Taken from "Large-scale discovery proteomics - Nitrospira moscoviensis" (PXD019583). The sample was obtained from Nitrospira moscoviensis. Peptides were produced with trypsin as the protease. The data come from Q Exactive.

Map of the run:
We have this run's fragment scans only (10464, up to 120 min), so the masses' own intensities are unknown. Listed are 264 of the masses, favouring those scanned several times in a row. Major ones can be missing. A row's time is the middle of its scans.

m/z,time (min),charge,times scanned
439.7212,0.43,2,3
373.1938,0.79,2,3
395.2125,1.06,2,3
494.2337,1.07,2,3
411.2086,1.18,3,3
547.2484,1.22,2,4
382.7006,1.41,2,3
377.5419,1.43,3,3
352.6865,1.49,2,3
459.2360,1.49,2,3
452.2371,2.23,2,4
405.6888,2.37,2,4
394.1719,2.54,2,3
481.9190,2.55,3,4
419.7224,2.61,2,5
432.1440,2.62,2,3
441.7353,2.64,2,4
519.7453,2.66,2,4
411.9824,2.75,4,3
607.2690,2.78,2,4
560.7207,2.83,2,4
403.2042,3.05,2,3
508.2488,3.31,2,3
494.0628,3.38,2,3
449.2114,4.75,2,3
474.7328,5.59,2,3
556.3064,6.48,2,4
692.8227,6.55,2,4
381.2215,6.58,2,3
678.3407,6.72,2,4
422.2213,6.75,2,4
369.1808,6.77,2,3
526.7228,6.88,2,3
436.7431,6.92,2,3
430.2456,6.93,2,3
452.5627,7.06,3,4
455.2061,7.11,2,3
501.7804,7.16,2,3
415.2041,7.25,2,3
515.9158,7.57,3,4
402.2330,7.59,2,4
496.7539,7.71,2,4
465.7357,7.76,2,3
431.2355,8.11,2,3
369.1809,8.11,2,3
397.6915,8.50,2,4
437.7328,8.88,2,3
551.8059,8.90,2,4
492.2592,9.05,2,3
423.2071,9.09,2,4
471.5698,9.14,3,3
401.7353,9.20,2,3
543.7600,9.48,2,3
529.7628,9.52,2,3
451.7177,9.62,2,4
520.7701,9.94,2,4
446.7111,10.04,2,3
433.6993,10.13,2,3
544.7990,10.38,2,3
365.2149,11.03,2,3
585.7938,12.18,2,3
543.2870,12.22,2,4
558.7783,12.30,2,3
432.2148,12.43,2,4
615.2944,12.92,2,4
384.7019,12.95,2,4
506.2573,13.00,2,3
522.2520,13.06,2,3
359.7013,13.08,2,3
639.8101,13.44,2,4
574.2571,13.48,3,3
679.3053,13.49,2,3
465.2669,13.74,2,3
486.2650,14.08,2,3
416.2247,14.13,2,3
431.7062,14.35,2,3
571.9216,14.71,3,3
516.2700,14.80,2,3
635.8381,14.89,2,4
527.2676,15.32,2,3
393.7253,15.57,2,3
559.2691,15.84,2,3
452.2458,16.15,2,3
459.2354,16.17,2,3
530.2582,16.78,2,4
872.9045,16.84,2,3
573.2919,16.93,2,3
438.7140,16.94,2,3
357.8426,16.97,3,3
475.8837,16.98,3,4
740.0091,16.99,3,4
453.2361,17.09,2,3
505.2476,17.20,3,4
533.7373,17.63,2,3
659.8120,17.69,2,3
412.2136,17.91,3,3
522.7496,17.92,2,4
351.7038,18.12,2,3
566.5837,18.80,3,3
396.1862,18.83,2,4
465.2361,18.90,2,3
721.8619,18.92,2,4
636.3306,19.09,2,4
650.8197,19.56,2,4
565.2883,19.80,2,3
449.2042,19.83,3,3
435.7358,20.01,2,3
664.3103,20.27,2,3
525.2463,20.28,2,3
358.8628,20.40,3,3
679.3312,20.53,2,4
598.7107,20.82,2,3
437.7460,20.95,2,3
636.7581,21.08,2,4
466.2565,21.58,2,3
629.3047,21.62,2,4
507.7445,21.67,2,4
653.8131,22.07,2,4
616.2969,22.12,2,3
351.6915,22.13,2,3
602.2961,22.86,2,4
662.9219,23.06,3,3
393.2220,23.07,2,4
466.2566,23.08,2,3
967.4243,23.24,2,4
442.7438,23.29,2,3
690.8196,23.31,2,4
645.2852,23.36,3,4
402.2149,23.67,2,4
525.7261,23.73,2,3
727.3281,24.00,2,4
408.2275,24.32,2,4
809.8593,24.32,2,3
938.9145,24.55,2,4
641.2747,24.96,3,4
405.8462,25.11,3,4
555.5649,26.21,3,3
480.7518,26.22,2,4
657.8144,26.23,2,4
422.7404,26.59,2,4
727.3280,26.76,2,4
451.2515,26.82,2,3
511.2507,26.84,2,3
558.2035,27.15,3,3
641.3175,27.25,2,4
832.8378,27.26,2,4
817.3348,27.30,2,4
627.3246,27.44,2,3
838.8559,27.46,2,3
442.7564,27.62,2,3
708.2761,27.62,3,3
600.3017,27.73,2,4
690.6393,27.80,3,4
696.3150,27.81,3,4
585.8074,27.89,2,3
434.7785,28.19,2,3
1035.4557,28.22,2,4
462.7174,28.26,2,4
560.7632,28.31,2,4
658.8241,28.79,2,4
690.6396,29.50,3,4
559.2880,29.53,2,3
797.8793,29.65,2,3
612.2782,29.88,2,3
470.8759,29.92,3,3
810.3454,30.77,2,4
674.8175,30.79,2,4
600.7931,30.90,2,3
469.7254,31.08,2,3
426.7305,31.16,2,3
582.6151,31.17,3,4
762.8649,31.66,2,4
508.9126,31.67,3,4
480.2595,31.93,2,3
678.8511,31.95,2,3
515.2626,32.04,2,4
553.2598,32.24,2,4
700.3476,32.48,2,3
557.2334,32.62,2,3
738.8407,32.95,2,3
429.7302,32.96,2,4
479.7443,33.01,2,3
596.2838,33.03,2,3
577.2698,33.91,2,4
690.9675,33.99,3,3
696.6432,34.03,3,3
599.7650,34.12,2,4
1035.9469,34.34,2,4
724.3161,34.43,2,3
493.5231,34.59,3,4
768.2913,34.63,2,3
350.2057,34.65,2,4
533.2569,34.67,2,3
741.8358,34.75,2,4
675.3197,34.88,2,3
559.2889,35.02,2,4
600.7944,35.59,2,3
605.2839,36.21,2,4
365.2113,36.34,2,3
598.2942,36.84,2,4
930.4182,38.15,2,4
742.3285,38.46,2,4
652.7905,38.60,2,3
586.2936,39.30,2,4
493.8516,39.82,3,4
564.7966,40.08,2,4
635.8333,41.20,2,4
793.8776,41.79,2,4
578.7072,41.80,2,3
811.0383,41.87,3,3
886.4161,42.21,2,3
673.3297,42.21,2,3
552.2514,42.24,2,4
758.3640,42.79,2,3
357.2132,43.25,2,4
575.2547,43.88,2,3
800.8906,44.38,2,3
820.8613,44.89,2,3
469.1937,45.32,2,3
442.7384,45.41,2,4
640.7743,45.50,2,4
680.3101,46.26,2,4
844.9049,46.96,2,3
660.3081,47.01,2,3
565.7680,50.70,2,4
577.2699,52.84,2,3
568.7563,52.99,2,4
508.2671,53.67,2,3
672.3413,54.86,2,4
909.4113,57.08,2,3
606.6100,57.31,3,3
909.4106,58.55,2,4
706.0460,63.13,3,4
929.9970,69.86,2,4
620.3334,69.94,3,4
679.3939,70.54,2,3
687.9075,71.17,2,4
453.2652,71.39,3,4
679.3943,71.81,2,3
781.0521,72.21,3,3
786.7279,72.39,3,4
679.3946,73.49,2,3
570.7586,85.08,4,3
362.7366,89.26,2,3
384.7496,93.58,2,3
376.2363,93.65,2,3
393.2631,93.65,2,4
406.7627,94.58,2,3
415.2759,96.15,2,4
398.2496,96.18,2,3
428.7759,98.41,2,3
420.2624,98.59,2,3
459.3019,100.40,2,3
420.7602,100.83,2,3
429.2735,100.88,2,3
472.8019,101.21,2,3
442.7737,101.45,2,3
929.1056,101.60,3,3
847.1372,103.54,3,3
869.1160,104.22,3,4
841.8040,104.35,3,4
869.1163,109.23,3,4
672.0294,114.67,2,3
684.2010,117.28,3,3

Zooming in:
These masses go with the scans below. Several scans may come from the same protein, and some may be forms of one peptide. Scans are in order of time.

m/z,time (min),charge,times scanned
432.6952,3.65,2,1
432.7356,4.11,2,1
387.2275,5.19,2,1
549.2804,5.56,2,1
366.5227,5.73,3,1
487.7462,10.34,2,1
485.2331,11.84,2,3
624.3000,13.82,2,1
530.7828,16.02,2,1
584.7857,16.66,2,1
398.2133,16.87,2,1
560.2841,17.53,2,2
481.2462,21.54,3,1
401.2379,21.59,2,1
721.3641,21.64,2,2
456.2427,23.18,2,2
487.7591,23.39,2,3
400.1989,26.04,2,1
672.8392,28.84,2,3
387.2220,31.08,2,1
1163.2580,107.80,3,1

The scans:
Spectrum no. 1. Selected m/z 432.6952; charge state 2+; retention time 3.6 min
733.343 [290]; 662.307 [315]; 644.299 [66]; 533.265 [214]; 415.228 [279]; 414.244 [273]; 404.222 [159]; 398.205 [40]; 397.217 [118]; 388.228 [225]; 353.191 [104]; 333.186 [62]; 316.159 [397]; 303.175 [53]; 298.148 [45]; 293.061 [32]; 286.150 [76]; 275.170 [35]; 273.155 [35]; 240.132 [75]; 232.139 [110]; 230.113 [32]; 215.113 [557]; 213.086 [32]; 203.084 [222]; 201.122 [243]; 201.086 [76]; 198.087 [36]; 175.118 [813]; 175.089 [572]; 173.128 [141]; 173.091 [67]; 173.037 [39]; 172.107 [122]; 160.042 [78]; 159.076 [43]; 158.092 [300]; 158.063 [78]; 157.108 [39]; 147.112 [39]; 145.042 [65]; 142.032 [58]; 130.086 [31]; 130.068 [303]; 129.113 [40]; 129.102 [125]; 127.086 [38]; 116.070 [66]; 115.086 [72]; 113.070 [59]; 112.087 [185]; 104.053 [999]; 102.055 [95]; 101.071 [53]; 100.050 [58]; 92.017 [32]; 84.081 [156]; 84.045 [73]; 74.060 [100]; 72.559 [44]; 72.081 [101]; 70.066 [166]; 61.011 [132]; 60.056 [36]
Fragment matches: [(74.060, "imm(T)"), (84.045, "imm(E-H2O)"), (101.071, "imm(Q)"), (102.055, "imm(E)"), (104.053, "imm(M)"), (112.087, "imm(R-NH3)"), (129.113, "imm(R)"), (157.108, "y1-H2O"), (158.092, "y1-NH3"), (173.091, "internal-AE-CO"), (175.089, "a2"), (175.118, "y1"), (201.086, "internal-AE"), (203.084, "b2"), (230.113, "internal-TQ"), (286.150, "y2-NH3"), (303.175, "y2"), (404.222, "y3"), (533.265, "y4"), (644.299, "y5-H2O"), (662.307, "y5"), (733.343, "y6")]
Top candidate: MAEETQR - 99%
From: Nicotinate-nucleotide--dimethylbenzimidazole phosphoribosyltransferase (cobT, A0A0K2GBR3)

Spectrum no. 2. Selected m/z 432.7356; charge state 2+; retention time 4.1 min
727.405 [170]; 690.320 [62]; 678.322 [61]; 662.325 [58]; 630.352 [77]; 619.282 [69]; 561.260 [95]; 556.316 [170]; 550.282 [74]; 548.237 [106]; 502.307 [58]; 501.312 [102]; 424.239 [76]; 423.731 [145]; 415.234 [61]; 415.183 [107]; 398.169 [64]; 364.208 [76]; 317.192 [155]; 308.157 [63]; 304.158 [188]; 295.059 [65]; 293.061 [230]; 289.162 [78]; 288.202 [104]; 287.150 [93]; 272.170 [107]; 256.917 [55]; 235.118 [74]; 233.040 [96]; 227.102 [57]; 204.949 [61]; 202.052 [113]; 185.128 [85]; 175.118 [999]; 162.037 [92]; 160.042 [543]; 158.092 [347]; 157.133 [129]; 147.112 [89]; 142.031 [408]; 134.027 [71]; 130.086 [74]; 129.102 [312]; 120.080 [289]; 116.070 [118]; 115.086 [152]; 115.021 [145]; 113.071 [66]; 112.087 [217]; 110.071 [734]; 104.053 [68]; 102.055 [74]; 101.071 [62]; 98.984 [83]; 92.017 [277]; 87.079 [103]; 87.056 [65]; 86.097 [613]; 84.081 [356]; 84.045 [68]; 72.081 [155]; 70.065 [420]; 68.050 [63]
Fragment matches: [(70.065, "imm(P)"), (72.081, "imm(V)"), (84.045, "imm(E-H2O)"), (101.071, "imm(Q)"), (102.055, "imm(E)"), (110.071, "imm(H)"), (112.087, "imm(R-NH3)"), (158.092, "y1-NH3"), (175.118, "y1"), (235.118, "b2"), (364.208, "y6²⁺"), (423.731, "prec-H2O²⁺"), (501.312, "y4"), (630.352, "y5"), (727.405, "y6")]
Top candidate: HPEVVQR - 95%
From: histidine kinase (NITMOv2_3271, A0A0K2GFN3)
Likely also present: FREDAAR (2+, m/z 432.72): y3 317.192, y5 561.260, b5 619.282, b6 690.320

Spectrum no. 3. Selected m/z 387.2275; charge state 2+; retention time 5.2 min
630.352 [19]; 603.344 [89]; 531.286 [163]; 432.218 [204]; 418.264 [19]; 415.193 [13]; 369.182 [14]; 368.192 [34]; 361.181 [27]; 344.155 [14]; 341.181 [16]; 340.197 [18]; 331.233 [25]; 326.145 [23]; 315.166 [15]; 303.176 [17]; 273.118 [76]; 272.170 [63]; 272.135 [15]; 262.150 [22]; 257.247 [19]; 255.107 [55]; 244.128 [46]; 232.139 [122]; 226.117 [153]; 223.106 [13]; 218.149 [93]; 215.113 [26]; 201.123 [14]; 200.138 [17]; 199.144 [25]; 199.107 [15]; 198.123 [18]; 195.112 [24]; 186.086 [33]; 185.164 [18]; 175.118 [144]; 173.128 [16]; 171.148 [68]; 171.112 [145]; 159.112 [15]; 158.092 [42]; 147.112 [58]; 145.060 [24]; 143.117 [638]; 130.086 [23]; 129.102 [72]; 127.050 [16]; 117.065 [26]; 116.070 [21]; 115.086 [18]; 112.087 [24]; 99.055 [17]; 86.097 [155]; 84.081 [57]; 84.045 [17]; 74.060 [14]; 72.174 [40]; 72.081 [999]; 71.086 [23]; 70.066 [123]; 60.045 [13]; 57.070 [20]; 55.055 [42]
Fragment matches: [(60.045, "imm(S)"), (72.081, "imm(V)"), (84.081, "imm(K-NH3)"), (86.097, "imm(L/I)"), (129.102, "y1-H2O"), (130.086, "y1-NH3"), (143.117, "a2"), (147.112, "y1"), (158.092, "internal-AN-CO"), (171.112, "b2"), (186.086, "internal-AN"), (200.138, "y2-H2O"), (201.123, "y2-NH3"), (218.149, "y2"), (255.107, "internal-ANS-H2O"), (273.118, "internal-ANS"), (315.166, "internal-NSI"), (331.233, "y3"), (418.264, "y4"), (603.344, "y6")]
Top candidate: AVANSIAK - 95%
From: Proteasome-associated ATPase (arc, A0A0K2GG68)

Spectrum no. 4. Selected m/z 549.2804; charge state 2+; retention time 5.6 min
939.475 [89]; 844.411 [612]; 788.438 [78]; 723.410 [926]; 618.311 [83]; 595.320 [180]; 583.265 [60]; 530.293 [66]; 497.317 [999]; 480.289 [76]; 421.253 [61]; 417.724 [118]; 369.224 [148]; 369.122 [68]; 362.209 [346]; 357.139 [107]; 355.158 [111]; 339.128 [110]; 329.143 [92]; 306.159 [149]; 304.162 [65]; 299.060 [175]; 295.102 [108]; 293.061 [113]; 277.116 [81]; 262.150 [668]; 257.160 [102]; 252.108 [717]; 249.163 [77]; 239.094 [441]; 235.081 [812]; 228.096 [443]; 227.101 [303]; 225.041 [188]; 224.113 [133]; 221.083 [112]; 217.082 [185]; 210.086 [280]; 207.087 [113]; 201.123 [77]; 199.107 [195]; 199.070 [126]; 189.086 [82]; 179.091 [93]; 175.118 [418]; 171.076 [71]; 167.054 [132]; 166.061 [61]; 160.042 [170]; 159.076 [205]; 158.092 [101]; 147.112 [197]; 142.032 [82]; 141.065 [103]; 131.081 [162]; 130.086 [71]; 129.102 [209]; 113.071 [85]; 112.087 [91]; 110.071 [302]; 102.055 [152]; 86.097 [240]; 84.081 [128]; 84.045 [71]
Fragment matches: [(84.045, "imm(E-H2O)"), (84.081, "imm(K-NH3)"), (102.055, "imm(E)"), (112.087, "imm(R-NH3)"), (129.102, "y1-H2O"), (130.086, "y1-NH3"), (131.081, "a2"), (141.065, "b2-H2O"), (147.112, "y1"), (159.076, "b2"), (228.096, "b3-H2O"), (357.139, "b4-H2O"), (362.209, "y6²⁺"), (417.724, "y7-H2O²⁺"), (480.289, "y4-NH3"), (497.317, "y4"), (723.410, "y6"), (939.475, "y8")]
Top candidate: GTSEPEPPRK - 90%
From: Nicotinate-nucleotide--dimethylbenzimidazole phosphoribosyltransferase (cobT, A0A0K2GBR3)

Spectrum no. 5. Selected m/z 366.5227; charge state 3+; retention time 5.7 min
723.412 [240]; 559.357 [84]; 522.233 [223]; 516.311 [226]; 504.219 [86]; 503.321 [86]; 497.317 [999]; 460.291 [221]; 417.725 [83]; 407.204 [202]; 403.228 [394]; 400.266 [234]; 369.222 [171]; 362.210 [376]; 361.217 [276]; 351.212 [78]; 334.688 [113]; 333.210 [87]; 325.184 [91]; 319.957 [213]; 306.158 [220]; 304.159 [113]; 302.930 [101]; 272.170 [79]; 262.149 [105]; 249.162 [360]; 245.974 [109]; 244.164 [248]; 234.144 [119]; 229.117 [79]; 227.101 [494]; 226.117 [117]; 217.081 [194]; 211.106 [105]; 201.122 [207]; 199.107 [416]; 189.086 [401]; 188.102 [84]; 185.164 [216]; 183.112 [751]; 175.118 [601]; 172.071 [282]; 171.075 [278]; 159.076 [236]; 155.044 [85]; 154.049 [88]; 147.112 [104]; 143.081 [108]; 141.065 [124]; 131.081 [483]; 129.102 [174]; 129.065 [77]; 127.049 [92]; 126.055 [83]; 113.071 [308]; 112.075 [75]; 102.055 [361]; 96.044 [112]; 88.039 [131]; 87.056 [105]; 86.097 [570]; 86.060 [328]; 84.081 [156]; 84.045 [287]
Same neutral mass as scan 4, at another charge and at about the same time. Shared peaks include that scan's b2, y1, y4, y6 and y6²⁺.
Fragment matches: [(84.045, "imm(E-H2O)"), (84.081, "imm(K-NH3)"), (102.055, "imm(E)"), (129.102, "y1-H2O"), (131.081, "a2"), (141.065, "b2-H2O"), (147.112, "y1"), (159.076, "b2"), (249.162, "y4²⁺"), (351.212, "internal-PPR"), (362.210, "y6²⁺"), (400.266, "y3"), (417.725, "y7-H2O²⁺"), (497.317, "y4"), (723.412, "y6")]
Top candidate: GTSEPEPPRK - 98%
From: Nicotinate-nucleotide--dimethylbenzimidazole phosphoribosyltransferase (cobT, A0A0K2GBR3)

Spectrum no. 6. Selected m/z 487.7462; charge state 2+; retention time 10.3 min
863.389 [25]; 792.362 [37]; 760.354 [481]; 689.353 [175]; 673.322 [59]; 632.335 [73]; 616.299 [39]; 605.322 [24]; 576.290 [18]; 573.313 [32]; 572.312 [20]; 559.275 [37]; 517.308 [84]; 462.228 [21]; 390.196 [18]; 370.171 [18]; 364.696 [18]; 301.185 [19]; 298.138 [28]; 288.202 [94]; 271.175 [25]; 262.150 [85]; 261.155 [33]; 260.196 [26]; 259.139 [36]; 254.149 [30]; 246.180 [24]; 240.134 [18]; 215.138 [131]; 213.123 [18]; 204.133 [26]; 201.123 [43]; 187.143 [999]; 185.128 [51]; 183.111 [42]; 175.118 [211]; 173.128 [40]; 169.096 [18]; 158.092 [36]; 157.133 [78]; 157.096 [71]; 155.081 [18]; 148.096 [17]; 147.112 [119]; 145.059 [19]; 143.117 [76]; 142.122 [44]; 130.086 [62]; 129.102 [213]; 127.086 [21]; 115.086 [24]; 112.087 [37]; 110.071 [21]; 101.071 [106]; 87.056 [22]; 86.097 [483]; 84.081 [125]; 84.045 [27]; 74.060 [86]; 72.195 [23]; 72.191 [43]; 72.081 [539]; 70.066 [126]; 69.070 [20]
Fragment matches: [(70.066, "imm(P)"), (74.060, "a1"), (84.045, "imm(E-H2O)"), (86.097, "imm(L/I)"), (112.087, "imm(R-NH3)"), (127.086, "internal-GP-CO"), (145.059, "internal-SG"), (155.081, "internal-GP"), (158.092, "y1-NH3"), (169.096, "internal-PA"), (173.128, "internal-IS-CO"), (175.118, "y1"), (183.111, "internal-IS-H2O"), (187.143, "a2"), (201.123, "internal-IS"), (215.138, "b2"), (262.150, "y2"), (298.138, "internal-PAE"), (462.228, "y4"), (559.275, "y5"), (616.299, "y6"), (673.322, "y7"), (760.354, "y8")]
Top candidate: TISGGPAESR - 99%
From: Proteasome-associated ATPase (arc, A0A0K2GG68)

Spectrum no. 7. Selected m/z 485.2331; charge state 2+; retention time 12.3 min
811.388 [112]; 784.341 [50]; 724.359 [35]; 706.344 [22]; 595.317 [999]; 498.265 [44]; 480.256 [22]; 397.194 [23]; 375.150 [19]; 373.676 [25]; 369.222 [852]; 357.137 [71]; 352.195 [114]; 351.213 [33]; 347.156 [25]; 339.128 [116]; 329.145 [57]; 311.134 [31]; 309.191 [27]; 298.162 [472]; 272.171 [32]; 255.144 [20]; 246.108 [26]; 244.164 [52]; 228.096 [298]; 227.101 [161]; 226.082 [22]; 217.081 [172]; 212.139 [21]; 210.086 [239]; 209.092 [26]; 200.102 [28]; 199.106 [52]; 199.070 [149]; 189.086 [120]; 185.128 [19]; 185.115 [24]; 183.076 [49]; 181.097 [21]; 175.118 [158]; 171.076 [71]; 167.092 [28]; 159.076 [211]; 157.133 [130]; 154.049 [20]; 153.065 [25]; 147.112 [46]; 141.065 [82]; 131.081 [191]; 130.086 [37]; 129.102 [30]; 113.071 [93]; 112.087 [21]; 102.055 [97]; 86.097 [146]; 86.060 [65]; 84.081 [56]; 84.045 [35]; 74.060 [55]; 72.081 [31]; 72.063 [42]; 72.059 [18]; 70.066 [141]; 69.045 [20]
Compared with scan 4, this peptide measures about 128.09 Da lighter. Recurring here: that scan's b2. Shifted by that mass, divided by the ion's charge: scan 4's y4 to 369.222 (y3 here), y6 to 595.317 (y5 here), y6²⁺ to 298.162 (y5²⁺ here), y8 to 811.388 (y7 here).
Fragment matches: [(70.066, "imm(P)"), (74.060, "imm(T)"), (84.045, "imm(E-H2O)"), (102.055, "imm(E)"), (112.087, "imm(R-NH3)"), (131.081, "a2"), (141.065, "b2-H2O"), (159.076, "b2"), (171.076, "internal-TS-H2O"), (175.118, "y1"), (189.086, "internal-TS"), (199.070, "internal-SE-H2O"), (199.106, "internal-EP-CO"), (209.092, "internal-EP-H2O"), (217.081, "internal-SE"), (227.101, "internal-EP"), (228.096, "b3-H2O"), (246.108, "b3"), (255.144, "y2-NH3"), (272.171, "y2"), (298.162, "y5²⁺"), (347.156, "a4"), (351.213, "y3-H2O"), (352.195, "y3-NH3"), (357.137, "b4-H2O"), (369.222, "y3"), (375.150, "b4"), (397.194, "y7-H2O²⁺"), (480.256, "y4-H2O"), (498.265, "y4"), (595.317, "y5"), (706.344, "y6-H2O"), (724.359, "y6"), (811.388, "y7")]
Top candidate: GTSEPEPPR - 99%
From: Nicotinate-nucleotide--dimethylbenzimidazole phosphoribosyltransferase (cobT, A0A0K2GBR3)

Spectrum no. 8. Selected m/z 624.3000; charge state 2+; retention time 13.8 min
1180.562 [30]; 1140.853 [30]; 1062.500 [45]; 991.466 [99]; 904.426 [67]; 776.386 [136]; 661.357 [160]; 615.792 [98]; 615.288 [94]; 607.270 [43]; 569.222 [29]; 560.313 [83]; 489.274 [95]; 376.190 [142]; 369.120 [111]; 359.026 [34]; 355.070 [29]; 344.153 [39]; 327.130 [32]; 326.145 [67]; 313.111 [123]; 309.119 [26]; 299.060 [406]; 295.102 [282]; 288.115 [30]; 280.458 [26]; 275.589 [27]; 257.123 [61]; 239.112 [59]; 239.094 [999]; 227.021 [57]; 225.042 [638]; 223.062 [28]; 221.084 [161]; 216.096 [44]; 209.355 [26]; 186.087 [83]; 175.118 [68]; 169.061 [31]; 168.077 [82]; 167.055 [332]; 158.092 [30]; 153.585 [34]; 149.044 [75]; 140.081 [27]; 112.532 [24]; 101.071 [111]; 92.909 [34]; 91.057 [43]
Fragment matches: [(101.071, "a1"), (158.092, "a2"), (168.077, "b2-H2O"), (169.061, "b2-NH3"), (175.118, "y1"), (186.087, "b2"), (216.096, "internal-GAS"), (239.112, "b3-H2O"), (257.123, "b3"), (288.115, "internal-DTA"), (326.145, "b4-H2O"), (327.130, "b4-NH3"), (344.153, "b4"), (376.190, "y3"), (489.274, "y4"), (560.313, "y5"), (569.222, "b6-H2O"), (615.288, "prec-H2O²⁺"), (615.792, "prec-NH3²⁺"), (661.357, "y6"), (776.386, "y7"), (904.426, "y8"), (991.466, "y9"), (1062.500, "y10")]
Top candidate: QGASQDTALSNR - 99%
From: Ferric uptake regulation protein (perR, A0A0K2GEP7)

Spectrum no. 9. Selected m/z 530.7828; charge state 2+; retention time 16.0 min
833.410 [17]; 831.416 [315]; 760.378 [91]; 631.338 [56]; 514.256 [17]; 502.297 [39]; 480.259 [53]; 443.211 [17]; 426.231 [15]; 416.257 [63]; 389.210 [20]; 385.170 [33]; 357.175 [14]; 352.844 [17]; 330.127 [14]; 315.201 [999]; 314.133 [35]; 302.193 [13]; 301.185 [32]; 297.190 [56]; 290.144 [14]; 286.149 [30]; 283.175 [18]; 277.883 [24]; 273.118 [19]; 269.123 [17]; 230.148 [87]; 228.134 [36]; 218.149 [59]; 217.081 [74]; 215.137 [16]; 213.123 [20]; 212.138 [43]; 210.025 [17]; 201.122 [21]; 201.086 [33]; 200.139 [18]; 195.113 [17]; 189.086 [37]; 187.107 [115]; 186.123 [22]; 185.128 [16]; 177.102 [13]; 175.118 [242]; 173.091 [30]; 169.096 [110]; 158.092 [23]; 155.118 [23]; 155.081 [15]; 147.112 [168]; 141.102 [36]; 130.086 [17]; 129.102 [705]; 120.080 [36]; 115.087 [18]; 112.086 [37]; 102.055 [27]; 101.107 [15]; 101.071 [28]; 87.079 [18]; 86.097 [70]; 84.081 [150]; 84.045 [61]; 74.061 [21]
Fragment matches: [(74.061, "a1"), (84.045, "imm(E-H2O)"), (84.081, "imm(K-NH3)"), (86.097, "imm(L/I)"), (101.107, "imm(K)"), (102.055, "imm(E)"), (112.086, "imm(R-NH3)"), (158.092, "y1-NH3"), (175.118, "y1"), (212.138, "b2-H2O"), (213.123, "b2-NH3"), (230.148, "b2"), (273.118, "y2-NH3"), (283.175, "b3-H2O"), (290.144, "y2"), (301.185, "b3"), (330.127, "internal-AEE"), (389.210, "y3"), (443.211, "internal-AEEL"), (480.259, "y8²⁺"), (502.297, "y4"), (631.338, "y5"), (760.378, "y6"), (831.416, "y7")]
Top candidate: TKAEELVDR - 99%
From: Putative Type IV pili biogenesis protein PilQ (NITMOv2_1246, A0A0K2G9X9)

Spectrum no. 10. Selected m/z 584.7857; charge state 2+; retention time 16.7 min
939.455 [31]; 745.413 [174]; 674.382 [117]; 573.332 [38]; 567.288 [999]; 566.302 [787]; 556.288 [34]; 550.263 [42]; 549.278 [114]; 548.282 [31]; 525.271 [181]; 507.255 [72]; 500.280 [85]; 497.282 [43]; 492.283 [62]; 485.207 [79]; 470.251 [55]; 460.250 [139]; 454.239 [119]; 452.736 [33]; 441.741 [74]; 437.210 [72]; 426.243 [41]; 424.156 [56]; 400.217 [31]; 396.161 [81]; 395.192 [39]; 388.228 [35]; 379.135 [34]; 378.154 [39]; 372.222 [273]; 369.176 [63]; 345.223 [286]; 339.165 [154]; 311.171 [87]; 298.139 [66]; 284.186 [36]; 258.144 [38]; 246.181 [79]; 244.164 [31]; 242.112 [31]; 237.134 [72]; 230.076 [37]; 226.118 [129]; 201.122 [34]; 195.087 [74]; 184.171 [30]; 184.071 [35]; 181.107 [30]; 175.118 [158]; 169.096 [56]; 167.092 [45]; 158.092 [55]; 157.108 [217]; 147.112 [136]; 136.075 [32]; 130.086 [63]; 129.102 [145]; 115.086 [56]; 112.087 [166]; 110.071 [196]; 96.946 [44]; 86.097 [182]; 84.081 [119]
Fragment matches: [(86.097, "imm(L/I)"), (110.071, "imm(H)"), (112.087, "imm(R-NH3)"), (157.108, "y1-H2O"), (158.092, "y1-NH3"), (175.118, "y1"), (230.076, "b2"), (345.223, "y3"), (396.161, "a4"), (424.156, "b4"), (441.741, "y8²⁺"), (460.250, "y4"), (470.251, "y9²⁺"), (573.332, "y5"), (674.382, "y6"), (745.413, "y7")]
Top candidate: NDGHATIN(+0.98)GLR - 99%
From: Outer membrane protein beta-barrel domain-containing protein (NITMOv2_0306, A0A0K2G798)

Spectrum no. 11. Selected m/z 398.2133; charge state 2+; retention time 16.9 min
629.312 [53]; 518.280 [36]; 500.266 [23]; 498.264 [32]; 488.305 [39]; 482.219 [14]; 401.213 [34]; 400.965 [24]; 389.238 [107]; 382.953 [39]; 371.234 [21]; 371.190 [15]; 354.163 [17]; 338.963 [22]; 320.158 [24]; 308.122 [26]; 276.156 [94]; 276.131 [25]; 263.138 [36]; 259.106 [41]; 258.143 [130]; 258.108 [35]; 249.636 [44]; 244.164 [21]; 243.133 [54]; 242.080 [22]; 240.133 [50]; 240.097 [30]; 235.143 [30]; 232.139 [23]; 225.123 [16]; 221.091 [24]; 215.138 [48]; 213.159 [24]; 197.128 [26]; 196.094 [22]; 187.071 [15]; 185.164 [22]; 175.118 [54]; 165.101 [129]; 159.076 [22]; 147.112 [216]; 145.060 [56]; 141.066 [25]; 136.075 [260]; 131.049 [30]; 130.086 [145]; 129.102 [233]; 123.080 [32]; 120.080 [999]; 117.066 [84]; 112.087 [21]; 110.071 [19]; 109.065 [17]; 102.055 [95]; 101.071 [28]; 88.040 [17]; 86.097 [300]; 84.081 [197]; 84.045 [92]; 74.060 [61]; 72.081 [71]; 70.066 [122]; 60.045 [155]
Fragment matches: [(60.045, "a1"), (72.081, "imm(V)"), (84.045, "imm(E-H2O)"), (84.081, "imm(K-NH3)"), (86.097, "imm(L/I)"), (102.055, "imm(E)"), (117.066, "a2"), (129.102, "y1-H2O"), (130.086, "y1-NH3"), (136.075, "imm(Y)"), (145.060, "b2"), (147.112, "y1"), (258.143, "y2-H2O"), (276.156, "y2"), (308.122, "b3"), (320.158, "internal-GYV"), (389.238, "y3"), (488.305, "y4")]
Top candidate: SGYVIEK - 99%
From: Proteasome-associated ATPase (arc, A0A0K2GG68)

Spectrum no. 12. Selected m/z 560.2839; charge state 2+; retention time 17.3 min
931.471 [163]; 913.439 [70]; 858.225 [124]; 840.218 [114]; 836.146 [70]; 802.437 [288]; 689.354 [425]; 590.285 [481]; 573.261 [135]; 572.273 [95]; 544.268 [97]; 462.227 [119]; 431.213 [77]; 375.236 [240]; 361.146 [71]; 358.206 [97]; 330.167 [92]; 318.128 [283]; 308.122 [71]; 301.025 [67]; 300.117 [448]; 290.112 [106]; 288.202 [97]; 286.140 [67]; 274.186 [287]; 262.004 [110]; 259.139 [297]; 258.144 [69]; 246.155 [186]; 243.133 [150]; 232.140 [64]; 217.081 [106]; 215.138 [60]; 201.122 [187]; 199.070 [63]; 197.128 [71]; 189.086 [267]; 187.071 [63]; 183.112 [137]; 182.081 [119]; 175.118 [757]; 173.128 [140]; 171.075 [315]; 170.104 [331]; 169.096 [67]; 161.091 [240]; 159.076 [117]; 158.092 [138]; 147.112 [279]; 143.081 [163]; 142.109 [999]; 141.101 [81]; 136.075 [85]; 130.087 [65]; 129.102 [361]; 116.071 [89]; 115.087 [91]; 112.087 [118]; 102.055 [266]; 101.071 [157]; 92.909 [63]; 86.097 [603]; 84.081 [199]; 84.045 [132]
Fragment matches: [(84.045, "imm(E-H2O)"), (86.097, "imm(L/I)"), (101.071, "imm(Q)"), (102.055, "imm(E)"), (112.087, "imm(R-NH3)"), (158.092, "y1-NH3"), (161.091, "a2"), (171.075, "b2-H2O"), (175.118, "y1"), (189.086, "b2"), (199.070, "internal-SE-H2O"), (215.138, "internal-EL-CO"), (217.081, "internal-SE"), (243.133, "internal-EL"), (246.155, "y2"), (300.117, "b3-H2O"), (318.128, "b3"), (330.167, "internal-SEL"), (431.213, "b4"), (462.227, "y4"), (572.273, "y5-H2O"), (573.261, "y5-NH3"), (590.285, "y5"), (689.354, "y6"), (802.437, "y7"), (931.471, "y8")]
Top candidate: TSELVQSEAR - 99%
From: histidine kinase (NITMOv2_3271, A0A0K2GFN3)

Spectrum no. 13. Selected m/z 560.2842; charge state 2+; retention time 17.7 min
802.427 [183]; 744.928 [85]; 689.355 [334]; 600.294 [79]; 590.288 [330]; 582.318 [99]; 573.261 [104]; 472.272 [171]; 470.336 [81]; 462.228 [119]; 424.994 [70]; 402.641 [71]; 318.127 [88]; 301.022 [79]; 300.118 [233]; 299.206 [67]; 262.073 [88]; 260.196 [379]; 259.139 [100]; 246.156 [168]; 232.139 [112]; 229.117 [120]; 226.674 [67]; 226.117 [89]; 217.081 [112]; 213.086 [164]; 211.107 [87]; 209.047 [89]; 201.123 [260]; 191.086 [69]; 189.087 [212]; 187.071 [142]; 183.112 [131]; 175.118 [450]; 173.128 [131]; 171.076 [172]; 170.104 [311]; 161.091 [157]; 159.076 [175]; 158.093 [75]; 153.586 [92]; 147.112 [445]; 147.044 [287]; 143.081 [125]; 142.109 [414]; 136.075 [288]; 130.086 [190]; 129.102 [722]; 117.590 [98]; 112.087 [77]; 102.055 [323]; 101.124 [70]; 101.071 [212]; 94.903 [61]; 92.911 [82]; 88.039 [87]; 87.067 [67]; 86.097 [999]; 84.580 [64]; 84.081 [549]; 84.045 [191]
The same precursor as scan 12 and at about the same time. Shared peaks include scan 12's b2, b3, y1, y2, y4, y5 and y6.
Fragment matches: [(84.045, "imm(E-H2O)"), (86.097, "imm(L/I)"), (101.071, "imm(Q)"), (102.055, "imm(E)"), (112.087, "imm(R-NH3)"), (158.093, "y1-NH3"), (161.091, "a2"), (171.076, "b2-H2O"), (175.118, "y1"), (189.087, "b2"), (246.156, "y2"), (300.118, "b3-H2O"), (318.127, "b3"), (462.228, "y4"), (573.261, "y5-NH3"), (590.288, "y5"), (689.355, "y6")]
Top candidate: TSELVQSEAR - 99%
From: histidine kinase (NITMOv2_3271, A0A0K2GFN3)

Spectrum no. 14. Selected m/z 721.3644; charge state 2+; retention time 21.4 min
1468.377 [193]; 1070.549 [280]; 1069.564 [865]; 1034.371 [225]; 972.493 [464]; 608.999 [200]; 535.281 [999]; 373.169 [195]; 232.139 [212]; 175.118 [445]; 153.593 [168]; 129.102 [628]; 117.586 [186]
Fragment matches: [(175.118, "y1"), (232.139, "y2"), (373.169, "b3"), (535.281, "y10²⁺"), (972.493, "y9"), (1069.564, "y10")]
Top candidate: KDEPPTTQIAEGR - 90%
From: Uncharacterized protein (NITMOv2_2498, A0A0K2GD89)

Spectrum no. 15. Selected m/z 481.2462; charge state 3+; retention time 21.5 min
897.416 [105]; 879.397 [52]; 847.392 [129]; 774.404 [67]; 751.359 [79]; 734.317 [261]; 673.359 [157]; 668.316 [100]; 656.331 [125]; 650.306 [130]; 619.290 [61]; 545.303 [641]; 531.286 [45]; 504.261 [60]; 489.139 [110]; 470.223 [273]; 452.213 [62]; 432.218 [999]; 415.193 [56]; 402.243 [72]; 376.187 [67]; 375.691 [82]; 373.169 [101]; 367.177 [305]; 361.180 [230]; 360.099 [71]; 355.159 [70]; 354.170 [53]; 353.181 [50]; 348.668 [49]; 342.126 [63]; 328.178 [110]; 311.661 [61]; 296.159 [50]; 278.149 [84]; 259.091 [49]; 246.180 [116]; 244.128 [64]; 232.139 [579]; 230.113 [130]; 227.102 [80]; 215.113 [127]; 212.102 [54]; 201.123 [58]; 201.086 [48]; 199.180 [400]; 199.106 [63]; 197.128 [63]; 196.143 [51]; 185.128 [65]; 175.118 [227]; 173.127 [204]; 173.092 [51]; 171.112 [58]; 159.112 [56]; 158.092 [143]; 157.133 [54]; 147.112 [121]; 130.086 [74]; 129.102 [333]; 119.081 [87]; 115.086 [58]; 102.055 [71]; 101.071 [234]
The same neutral mass as scan 14, at another charge and at about the same time. The peaks in common include that scan's b3, y1 and y2.
Fragment matches: [(101.071, "imm(Q)"), (102.055, "imm(E)"), (157.133, "internal-IA-CO"), (158.092, "y1-NH3"), (171.112, "internal-PT-CO"), (173.092, "internal-AE-CO"), (175.118, "y1"), (185.128, "internal-IA"), (199.106, "internal-PT"), (201.086, "internal-AE"), (212.102, "internal-TQ-H2O"), (215.113, "y2-NH3"), (227.102, "b2-NH3"), (230.113, "internal-TQ"), (232.139, "y2"), (244.128, "b2"), (278.149, "internal-PPT-H2O"), (296.159, "internal-PPT"), (328.178, "y6-H2O²⁺"), (342.126, "internal-DEP"), (355.159, "b3-H2O"), (361.180, "y3"), (373.169, "b3"), (376.187, "b7-H2O²⁺"), (415.193, "y4-NH3"), (432.218, "y4"), (452.213, "b4-H2O"), (470.223, "b4"), (545.303, "y5"), (650.306, "b6-H2O"), (656.331, "y6-NH3"), (668.316, "b6"), (673.359, "y6"), (751.359, "b7-H2O"), (774.404, "y7"), (897.416, "b8")]
Top candidate: KDEPPTTQIAEGR - 99%
From: Uncharacterized protein (NITMOv2_2498, A0A0K2GD89)

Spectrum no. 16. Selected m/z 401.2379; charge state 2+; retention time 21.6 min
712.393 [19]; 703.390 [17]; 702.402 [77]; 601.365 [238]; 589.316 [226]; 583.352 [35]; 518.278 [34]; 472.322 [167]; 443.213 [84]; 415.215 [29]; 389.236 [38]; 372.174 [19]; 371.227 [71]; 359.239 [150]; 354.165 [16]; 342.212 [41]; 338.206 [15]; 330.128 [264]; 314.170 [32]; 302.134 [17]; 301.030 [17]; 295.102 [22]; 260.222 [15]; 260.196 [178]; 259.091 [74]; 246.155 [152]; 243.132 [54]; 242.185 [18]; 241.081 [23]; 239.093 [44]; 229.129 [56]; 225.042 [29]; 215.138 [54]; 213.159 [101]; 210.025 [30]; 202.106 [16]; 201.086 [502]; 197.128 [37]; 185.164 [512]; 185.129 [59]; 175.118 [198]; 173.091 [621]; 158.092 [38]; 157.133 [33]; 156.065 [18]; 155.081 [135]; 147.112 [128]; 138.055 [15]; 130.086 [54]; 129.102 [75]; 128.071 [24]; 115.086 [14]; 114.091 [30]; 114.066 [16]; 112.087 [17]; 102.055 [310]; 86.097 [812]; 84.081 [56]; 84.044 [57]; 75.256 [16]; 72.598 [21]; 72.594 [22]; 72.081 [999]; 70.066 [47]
Fragment matches: [(72.081, "imm(V)"), (84.044, "imm(E-H2O)"), (84.081, "imm(K-NH3)"), (86.097, "imm(L/I)"), (102.055, "imm(E)"), (129.102, "y1-H2O"), (130.086, "y1-NH3"), (147.112, "y1"), (157.133, "internal-LA-CO"), (173.091, "internal-AE-CO"), (185.129, "internal-LA"), (185.164, "a2"), (201.086, "internal-AE"), (213.159, "b2"), (215.138, "internal-EI-CO"), (241.081, "internal-EE-H2O"), (242.185, "y2-H2O"), (243.132, "internal-EI"), (259.091, "internal-EE"), (260.196, "y2"), (314.170, "internal-LAE"), (330.128, "internal-AEE"), (354.165, "internal-EEI-H2O"), (371.227, "y3-H2O"), (372.174, "internal-EEI"), (389.236, "y3"), (443.213, "internal-LAEE"), (518.278, "y4"), (589.316, "y5"), (702.402, "y6")]
Top candidate: VLAEEIK - 99%
From: Cytochrome c-552/4 domain-containing protein (NITMOv2_3615, A0A0K2GHB7)

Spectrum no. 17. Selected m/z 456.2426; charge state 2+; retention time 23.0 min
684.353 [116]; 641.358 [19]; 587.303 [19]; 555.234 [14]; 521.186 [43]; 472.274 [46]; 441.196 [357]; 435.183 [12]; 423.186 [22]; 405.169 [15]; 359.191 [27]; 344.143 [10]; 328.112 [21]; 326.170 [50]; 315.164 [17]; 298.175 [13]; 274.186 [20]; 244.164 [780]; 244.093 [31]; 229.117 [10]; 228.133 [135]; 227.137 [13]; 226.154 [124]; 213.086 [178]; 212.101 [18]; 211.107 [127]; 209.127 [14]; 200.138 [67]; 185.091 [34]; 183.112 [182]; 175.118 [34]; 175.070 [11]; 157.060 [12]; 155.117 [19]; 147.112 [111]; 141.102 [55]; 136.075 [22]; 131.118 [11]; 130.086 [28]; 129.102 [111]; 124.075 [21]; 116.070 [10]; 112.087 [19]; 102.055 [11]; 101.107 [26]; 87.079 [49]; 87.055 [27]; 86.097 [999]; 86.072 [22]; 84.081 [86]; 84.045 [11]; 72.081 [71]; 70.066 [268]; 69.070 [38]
Fragment matches: [(70.066, "imm(P)"), (84.081, "imm(K-NH3)"), (86.097, "imm(L/I)"), (87.055, "imm(N)"), (101.107, "imm(K)"), (129.102, "y1-H2O"), (130.086, "y1-NH3"), (147.112, "y1"), (185.091, "internal-PD-CO"), (200.138, "a2"), (211.107, "b2-NH3"), (212.101, "internal-NP"), (213.086, "internal-PD"), (226.154, "y2-H2O"), (227.137, "y2-NH3"), (228.133, "b2"), (229.117, "internal-DI"), (244.164, "y2"), (326.170, "internal-PDI"), (344.143, "internal-DID"), (359.191, "y3"), (423.186, "b4-NH3"), (441.196, "internal-PDID"), (472.274, "y4"), (587.303, "y5"), (684.353, "y6")]
Top candidate: INPDIDPK - 99%
From: Diaminopimelate decarboxylase (lysA, A0A0K2G781)

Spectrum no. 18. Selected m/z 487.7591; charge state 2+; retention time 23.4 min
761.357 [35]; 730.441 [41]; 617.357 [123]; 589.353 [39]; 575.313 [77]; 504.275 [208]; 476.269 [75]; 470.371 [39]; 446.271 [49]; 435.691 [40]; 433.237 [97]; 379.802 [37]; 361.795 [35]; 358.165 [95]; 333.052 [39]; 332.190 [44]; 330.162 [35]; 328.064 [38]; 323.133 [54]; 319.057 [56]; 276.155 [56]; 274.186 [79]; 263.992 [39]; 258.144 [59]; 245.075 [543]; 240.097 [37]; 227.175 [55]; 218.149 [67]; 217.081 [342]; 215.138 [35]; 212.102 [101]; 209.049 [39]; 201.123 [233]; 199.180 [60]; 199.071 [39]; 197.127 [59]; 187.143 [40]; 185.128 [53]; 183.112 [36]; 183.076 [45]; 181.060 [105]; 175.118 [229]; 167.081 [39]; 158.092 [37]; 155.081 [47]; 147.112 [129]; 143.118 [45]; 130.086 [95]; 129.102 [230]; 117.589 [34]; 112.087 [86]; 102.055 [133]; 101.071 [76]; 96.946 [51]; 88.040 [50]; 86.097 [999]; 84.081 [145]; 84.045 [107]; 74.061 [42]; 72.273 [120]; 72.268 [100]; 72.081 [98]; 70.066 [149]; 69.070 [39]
Fragment matches: [(74.061, "imm(T)"), (84.045, "imm(E-H2O)"), (84.081, "imm(K-NH3)"), (86.097, "imm(L/I)"), (88.040, "a1"), (102.055, "imm(E)"), (129.102, "y1-H2O"), (130.086, "y1-NH3"), (147.112, "y1"), (185.128, "internal-LA"), (199.180, "internal-LL-CO"), (201.123, "y2-NH3"), (217.081, "a2"), (218.149, "y2"), (227.175, "internal-LL"), (245.075, "b2"), (330.162, "a3"), (332.190, "y3"), (433.237, "y4"), (504.275, "y5"), (617.357, "y6"), (730.441, "y7")]
Top candidate: DELLATNAK - 99%
From: Malate dehydrogenase (mdh, A0A0K2GHM5)

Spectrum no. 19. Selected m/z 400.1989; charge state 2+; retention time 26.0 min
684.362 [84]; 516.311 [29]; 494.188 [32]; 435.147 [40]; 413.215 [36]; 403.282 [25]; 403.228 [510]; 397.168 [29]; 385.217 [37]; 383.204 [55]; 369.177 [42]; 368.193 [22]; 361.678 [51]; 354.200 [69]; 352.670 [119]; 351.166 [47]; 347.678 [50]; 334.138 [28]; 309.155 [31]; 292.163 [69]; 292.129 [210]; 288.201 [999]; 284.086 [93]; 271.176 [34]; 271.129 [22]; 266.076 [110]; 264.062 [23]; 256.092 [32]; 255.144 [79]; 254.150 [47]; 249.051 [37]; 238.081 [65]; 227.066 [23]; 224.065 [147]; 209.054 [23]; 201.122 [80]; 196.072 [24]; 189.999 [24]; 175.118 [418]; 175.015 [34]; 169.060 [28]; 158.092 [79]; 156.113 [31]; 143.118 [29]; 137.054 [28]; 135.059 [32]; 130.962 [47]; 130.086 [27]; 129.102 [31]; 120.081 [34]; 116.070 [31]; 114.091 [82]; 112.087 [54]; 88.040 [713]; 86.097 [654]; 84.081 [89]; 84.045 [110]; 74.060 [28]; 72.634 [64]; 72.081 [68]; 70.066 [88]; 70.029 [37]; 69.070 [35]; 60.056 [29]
Fragment matches: [(84.045, "a1"), (86.097, "imm(L/I)"), (88.040, "imm(D)"), (112.087, "imm(R-NH3)"), (158.092, "y1-NH3"), (175.118, "y1"), (209.054, "b2-H2O"), (227.066, "b2"), (256.092, "a3"), (266.076, "b3-H2O"), (271.176, "y2-NH3"), (284.086, "b3"), (288.201, "y2"), (369.177, "a4"), (385.217, "y3-H2O"), (397.168, "b4"), (403.228, "y3"), (494.188, "b5-H2O"), (516.311, "y4")]
Top candidate: (-17.03)-QDGIDIR - 98%
From: Diaminopimelate decarboxylase (lysA, A0A0K2G781)

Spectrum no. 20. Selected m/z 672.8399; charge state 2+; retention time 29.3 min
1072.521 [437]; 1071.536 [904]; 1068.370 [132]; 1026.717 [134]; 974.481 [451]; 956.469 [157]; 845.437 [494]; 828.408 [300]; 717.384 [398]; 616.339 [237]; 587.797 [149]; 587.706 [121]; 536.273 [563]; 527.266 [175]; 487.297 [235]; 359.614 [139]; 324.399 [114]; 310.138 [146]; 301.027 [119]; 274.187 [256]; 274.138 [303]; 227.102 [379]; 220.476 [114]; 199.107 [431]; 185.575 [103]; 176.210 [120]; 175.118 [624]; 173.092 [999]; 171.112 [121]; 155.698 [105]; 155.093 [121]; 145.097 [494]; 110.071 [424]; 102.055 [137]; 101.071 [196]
Fragment matches: [(101.071, "imm(Q)"), (102.055, "imm(E)"), (145.097, "a2"), (171.112, "internal-TP-CO"), (173.092, "b2"), (175.118, "y1"), (199.107, "internal-TP"), (227.102, "internal-PE"), (274.138, "b3"), (487.297, "y4"), (527.266, "y9-H2O²⁺"), (536.273, "y9²⁺"), (616.339, "y5"), (717.384, "y6"), (845.437, "y7"), (956.469, "y8-H2O"), (974.481, "y8"), (1071.536, "y9")]
Top candidate: TATPEQTEQALR - 99%
From: Endonuclease III (nth, A0A0K2GJT8)

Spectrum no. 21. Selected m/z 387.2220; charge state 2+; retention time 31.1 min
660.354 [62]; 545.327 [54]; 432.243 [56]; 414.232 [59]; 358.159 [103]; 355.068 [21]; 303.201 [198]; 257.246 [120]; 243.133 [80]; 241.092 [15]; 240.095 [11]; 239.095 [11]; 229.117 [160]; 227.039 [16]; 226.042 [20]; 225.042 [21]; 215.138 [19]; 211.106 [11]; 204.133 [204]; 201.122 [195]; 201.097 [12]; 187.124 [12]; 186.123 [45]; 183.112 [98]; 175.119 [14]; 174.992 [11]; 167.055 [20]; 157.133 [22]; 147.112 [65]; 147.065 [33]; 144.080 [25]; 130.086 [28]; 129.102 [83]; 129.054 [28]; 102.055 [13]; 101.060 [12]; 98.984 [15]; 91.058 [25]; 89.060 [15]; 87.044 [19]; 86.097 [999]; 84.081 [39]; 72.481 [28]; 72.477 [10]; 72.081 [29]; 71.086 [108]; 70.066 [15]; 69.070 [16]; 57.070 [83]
Fragment matches: [(72.081, "imm(V)"), (84.081, "imm(K-NH3)"), (86.097, "imm(L/I)"), (102.055, "imm(E)"), (129.102, "y1-H2O"), (130.086, "y1-NH3"), (147.112, "y1"), (186.123, "y2-H2O"), (187.124, "y2-H2O isotope"), (201.122, "a2"), (204.133, "y2"), (211.106, "b2-H2O"), (215.138, "internal-IE-CO"), (229.117, "b2"), (243.133, "internal-IE"), (303.201, "y3"), (358.159, "internal-DIE"), (414.232, "y4-H2O"), (432.243, "y4"), (545.327, "y5"), (660.354, "y6")]
Top candidate: LDIEVGK - 99%
From: Cytochrome c-552/4 domain-containing protein (NITMOv2_3615, A0A0K2GHB7)

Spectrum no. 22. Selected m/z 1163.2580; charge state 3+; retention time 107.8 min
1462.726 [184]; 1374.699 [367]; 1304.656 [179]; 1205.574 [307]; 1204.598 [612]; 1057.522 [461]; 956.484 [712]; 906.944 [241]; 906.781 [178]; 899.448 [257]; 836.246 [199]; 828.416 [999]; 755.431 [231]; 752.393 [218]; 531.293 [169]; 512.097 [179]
Fragment matches: [(531.293, "y5"), (755.431, "b8"), (828.416, "y8"), (899.448, "y9"), (956.484, "y10"), (1057.522, "y11"), (1204.598, "y12"), (1374.699, "y14")]
Top candidate: DGVSLLGIGDMGIGNTTAASALVAVFTGAPAEEVAGR - 60%; alternatively none of these - 40%
From: Nicotinate-nucleotide--dimethylbenzimidazole phosphoribosyltransferase (cobT, A0A0K2GBR3), if the peptide is right

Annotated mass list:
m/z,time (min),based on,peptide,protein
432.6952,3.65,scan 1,MAEETQR,cobT
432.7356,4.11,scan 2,HPEVVQR,histidine kinase (A0A0K2GFN3)
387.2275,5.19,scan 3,AVANSIAK,arc
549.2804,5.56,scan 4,GTSEPEPPRK,cobT
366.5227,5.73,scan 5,GTSEPEPPRK,cobT
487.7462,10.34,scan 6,TISGGPAESR,arc
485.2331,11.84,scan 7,GTSEPEPPR,cobT
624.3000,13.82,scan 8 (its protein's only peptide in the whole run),QGASQDTALSNR,perR (rests on one peptide)
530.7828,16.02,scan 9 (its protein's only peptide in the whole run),TKAEELVDR,Putative Type IV pili biogenesis protein PilQ (A0A0K2G9X9) (rests on one peptide)
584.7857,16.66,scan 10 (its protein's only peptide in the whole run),NDGHATIN(+0.98)GLR,Outer membrane protein beta-barrel domain-containing protein (A0A0K2G798) (rests on one peptide)
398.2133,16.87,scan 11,SGYVIEK,arc
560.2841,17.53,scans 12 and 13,TSELVQSEAR,histidine kinase (A0A0K2GFN3)
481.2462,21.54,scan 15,KDEPPTTQIAEGR,Uncharacterized protein (A0A0K2GD89)
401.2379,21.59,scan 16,VLAEEIK,Cytochrome c-552/4 domain-containing protein (A0A0K2GHB7)
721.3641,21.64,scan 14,KDEPPTTQIAEGR,Uncharacterized protein (A0A0K2GD89)
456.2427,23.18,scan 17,INPDIDPK,lysA
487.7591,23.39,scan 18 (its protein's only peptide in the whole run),DELLATNAK,mdh (rests on one peptide)
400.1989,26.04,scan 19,(-17.03)-QDGIDIR,lysA
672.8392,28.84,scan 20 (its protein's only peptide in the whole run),TATPEQTEQALR,nth (rests on one peptide)
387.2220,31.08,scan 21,LDIEVGK,Cytochrome c-552/4 domain-containing protein (A0A0K2GHB7)
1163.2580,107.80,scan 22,DGVSLLGIGDMGIGNTTAASALVAVFTGAPAEEVAGR (uncertain),"cobT, if the peptide is right"

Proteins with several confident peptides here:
- Scans 1, 4, 5 and 7: 3 peptides of Nicotinate-nucleotide--dimethylbenzimidazole phosphoribosyltransferase (cobT, A0A0K2GBR3). These scans cover residues 18-24 and 51-60 of its 352 residues. Scan 22 may belong here too.
- Scans 2, 12 and 13: 2 peptides of histidine kinase (NITMOv2_3271, A0A0K2GFN3). These scans cover residues 1095-1101 and 1228-1237 of its 1622 residues.
- Scans 3, 6 and 11: 3 peptides of Proteasome-associated ATPase (arc, A0A0K2GG68). These scans cover residues 212-218, 291-298 and 569-578 of its 589 residues.
- Scans 16 and 21: 2 peptides of Cytochrome c-552/4 domain-containing protein (NITMOv2_3615, A0A0K2GHB7). These scans cover residues 291-297 and 340-346 of its 441 residues.
- Scans 17 and 19: 2 peptides of Diaminopimelate decarboxylase (lysA, A0A0K2G781). These scans cover residues 150-157 and 226-232 of its 420 residues.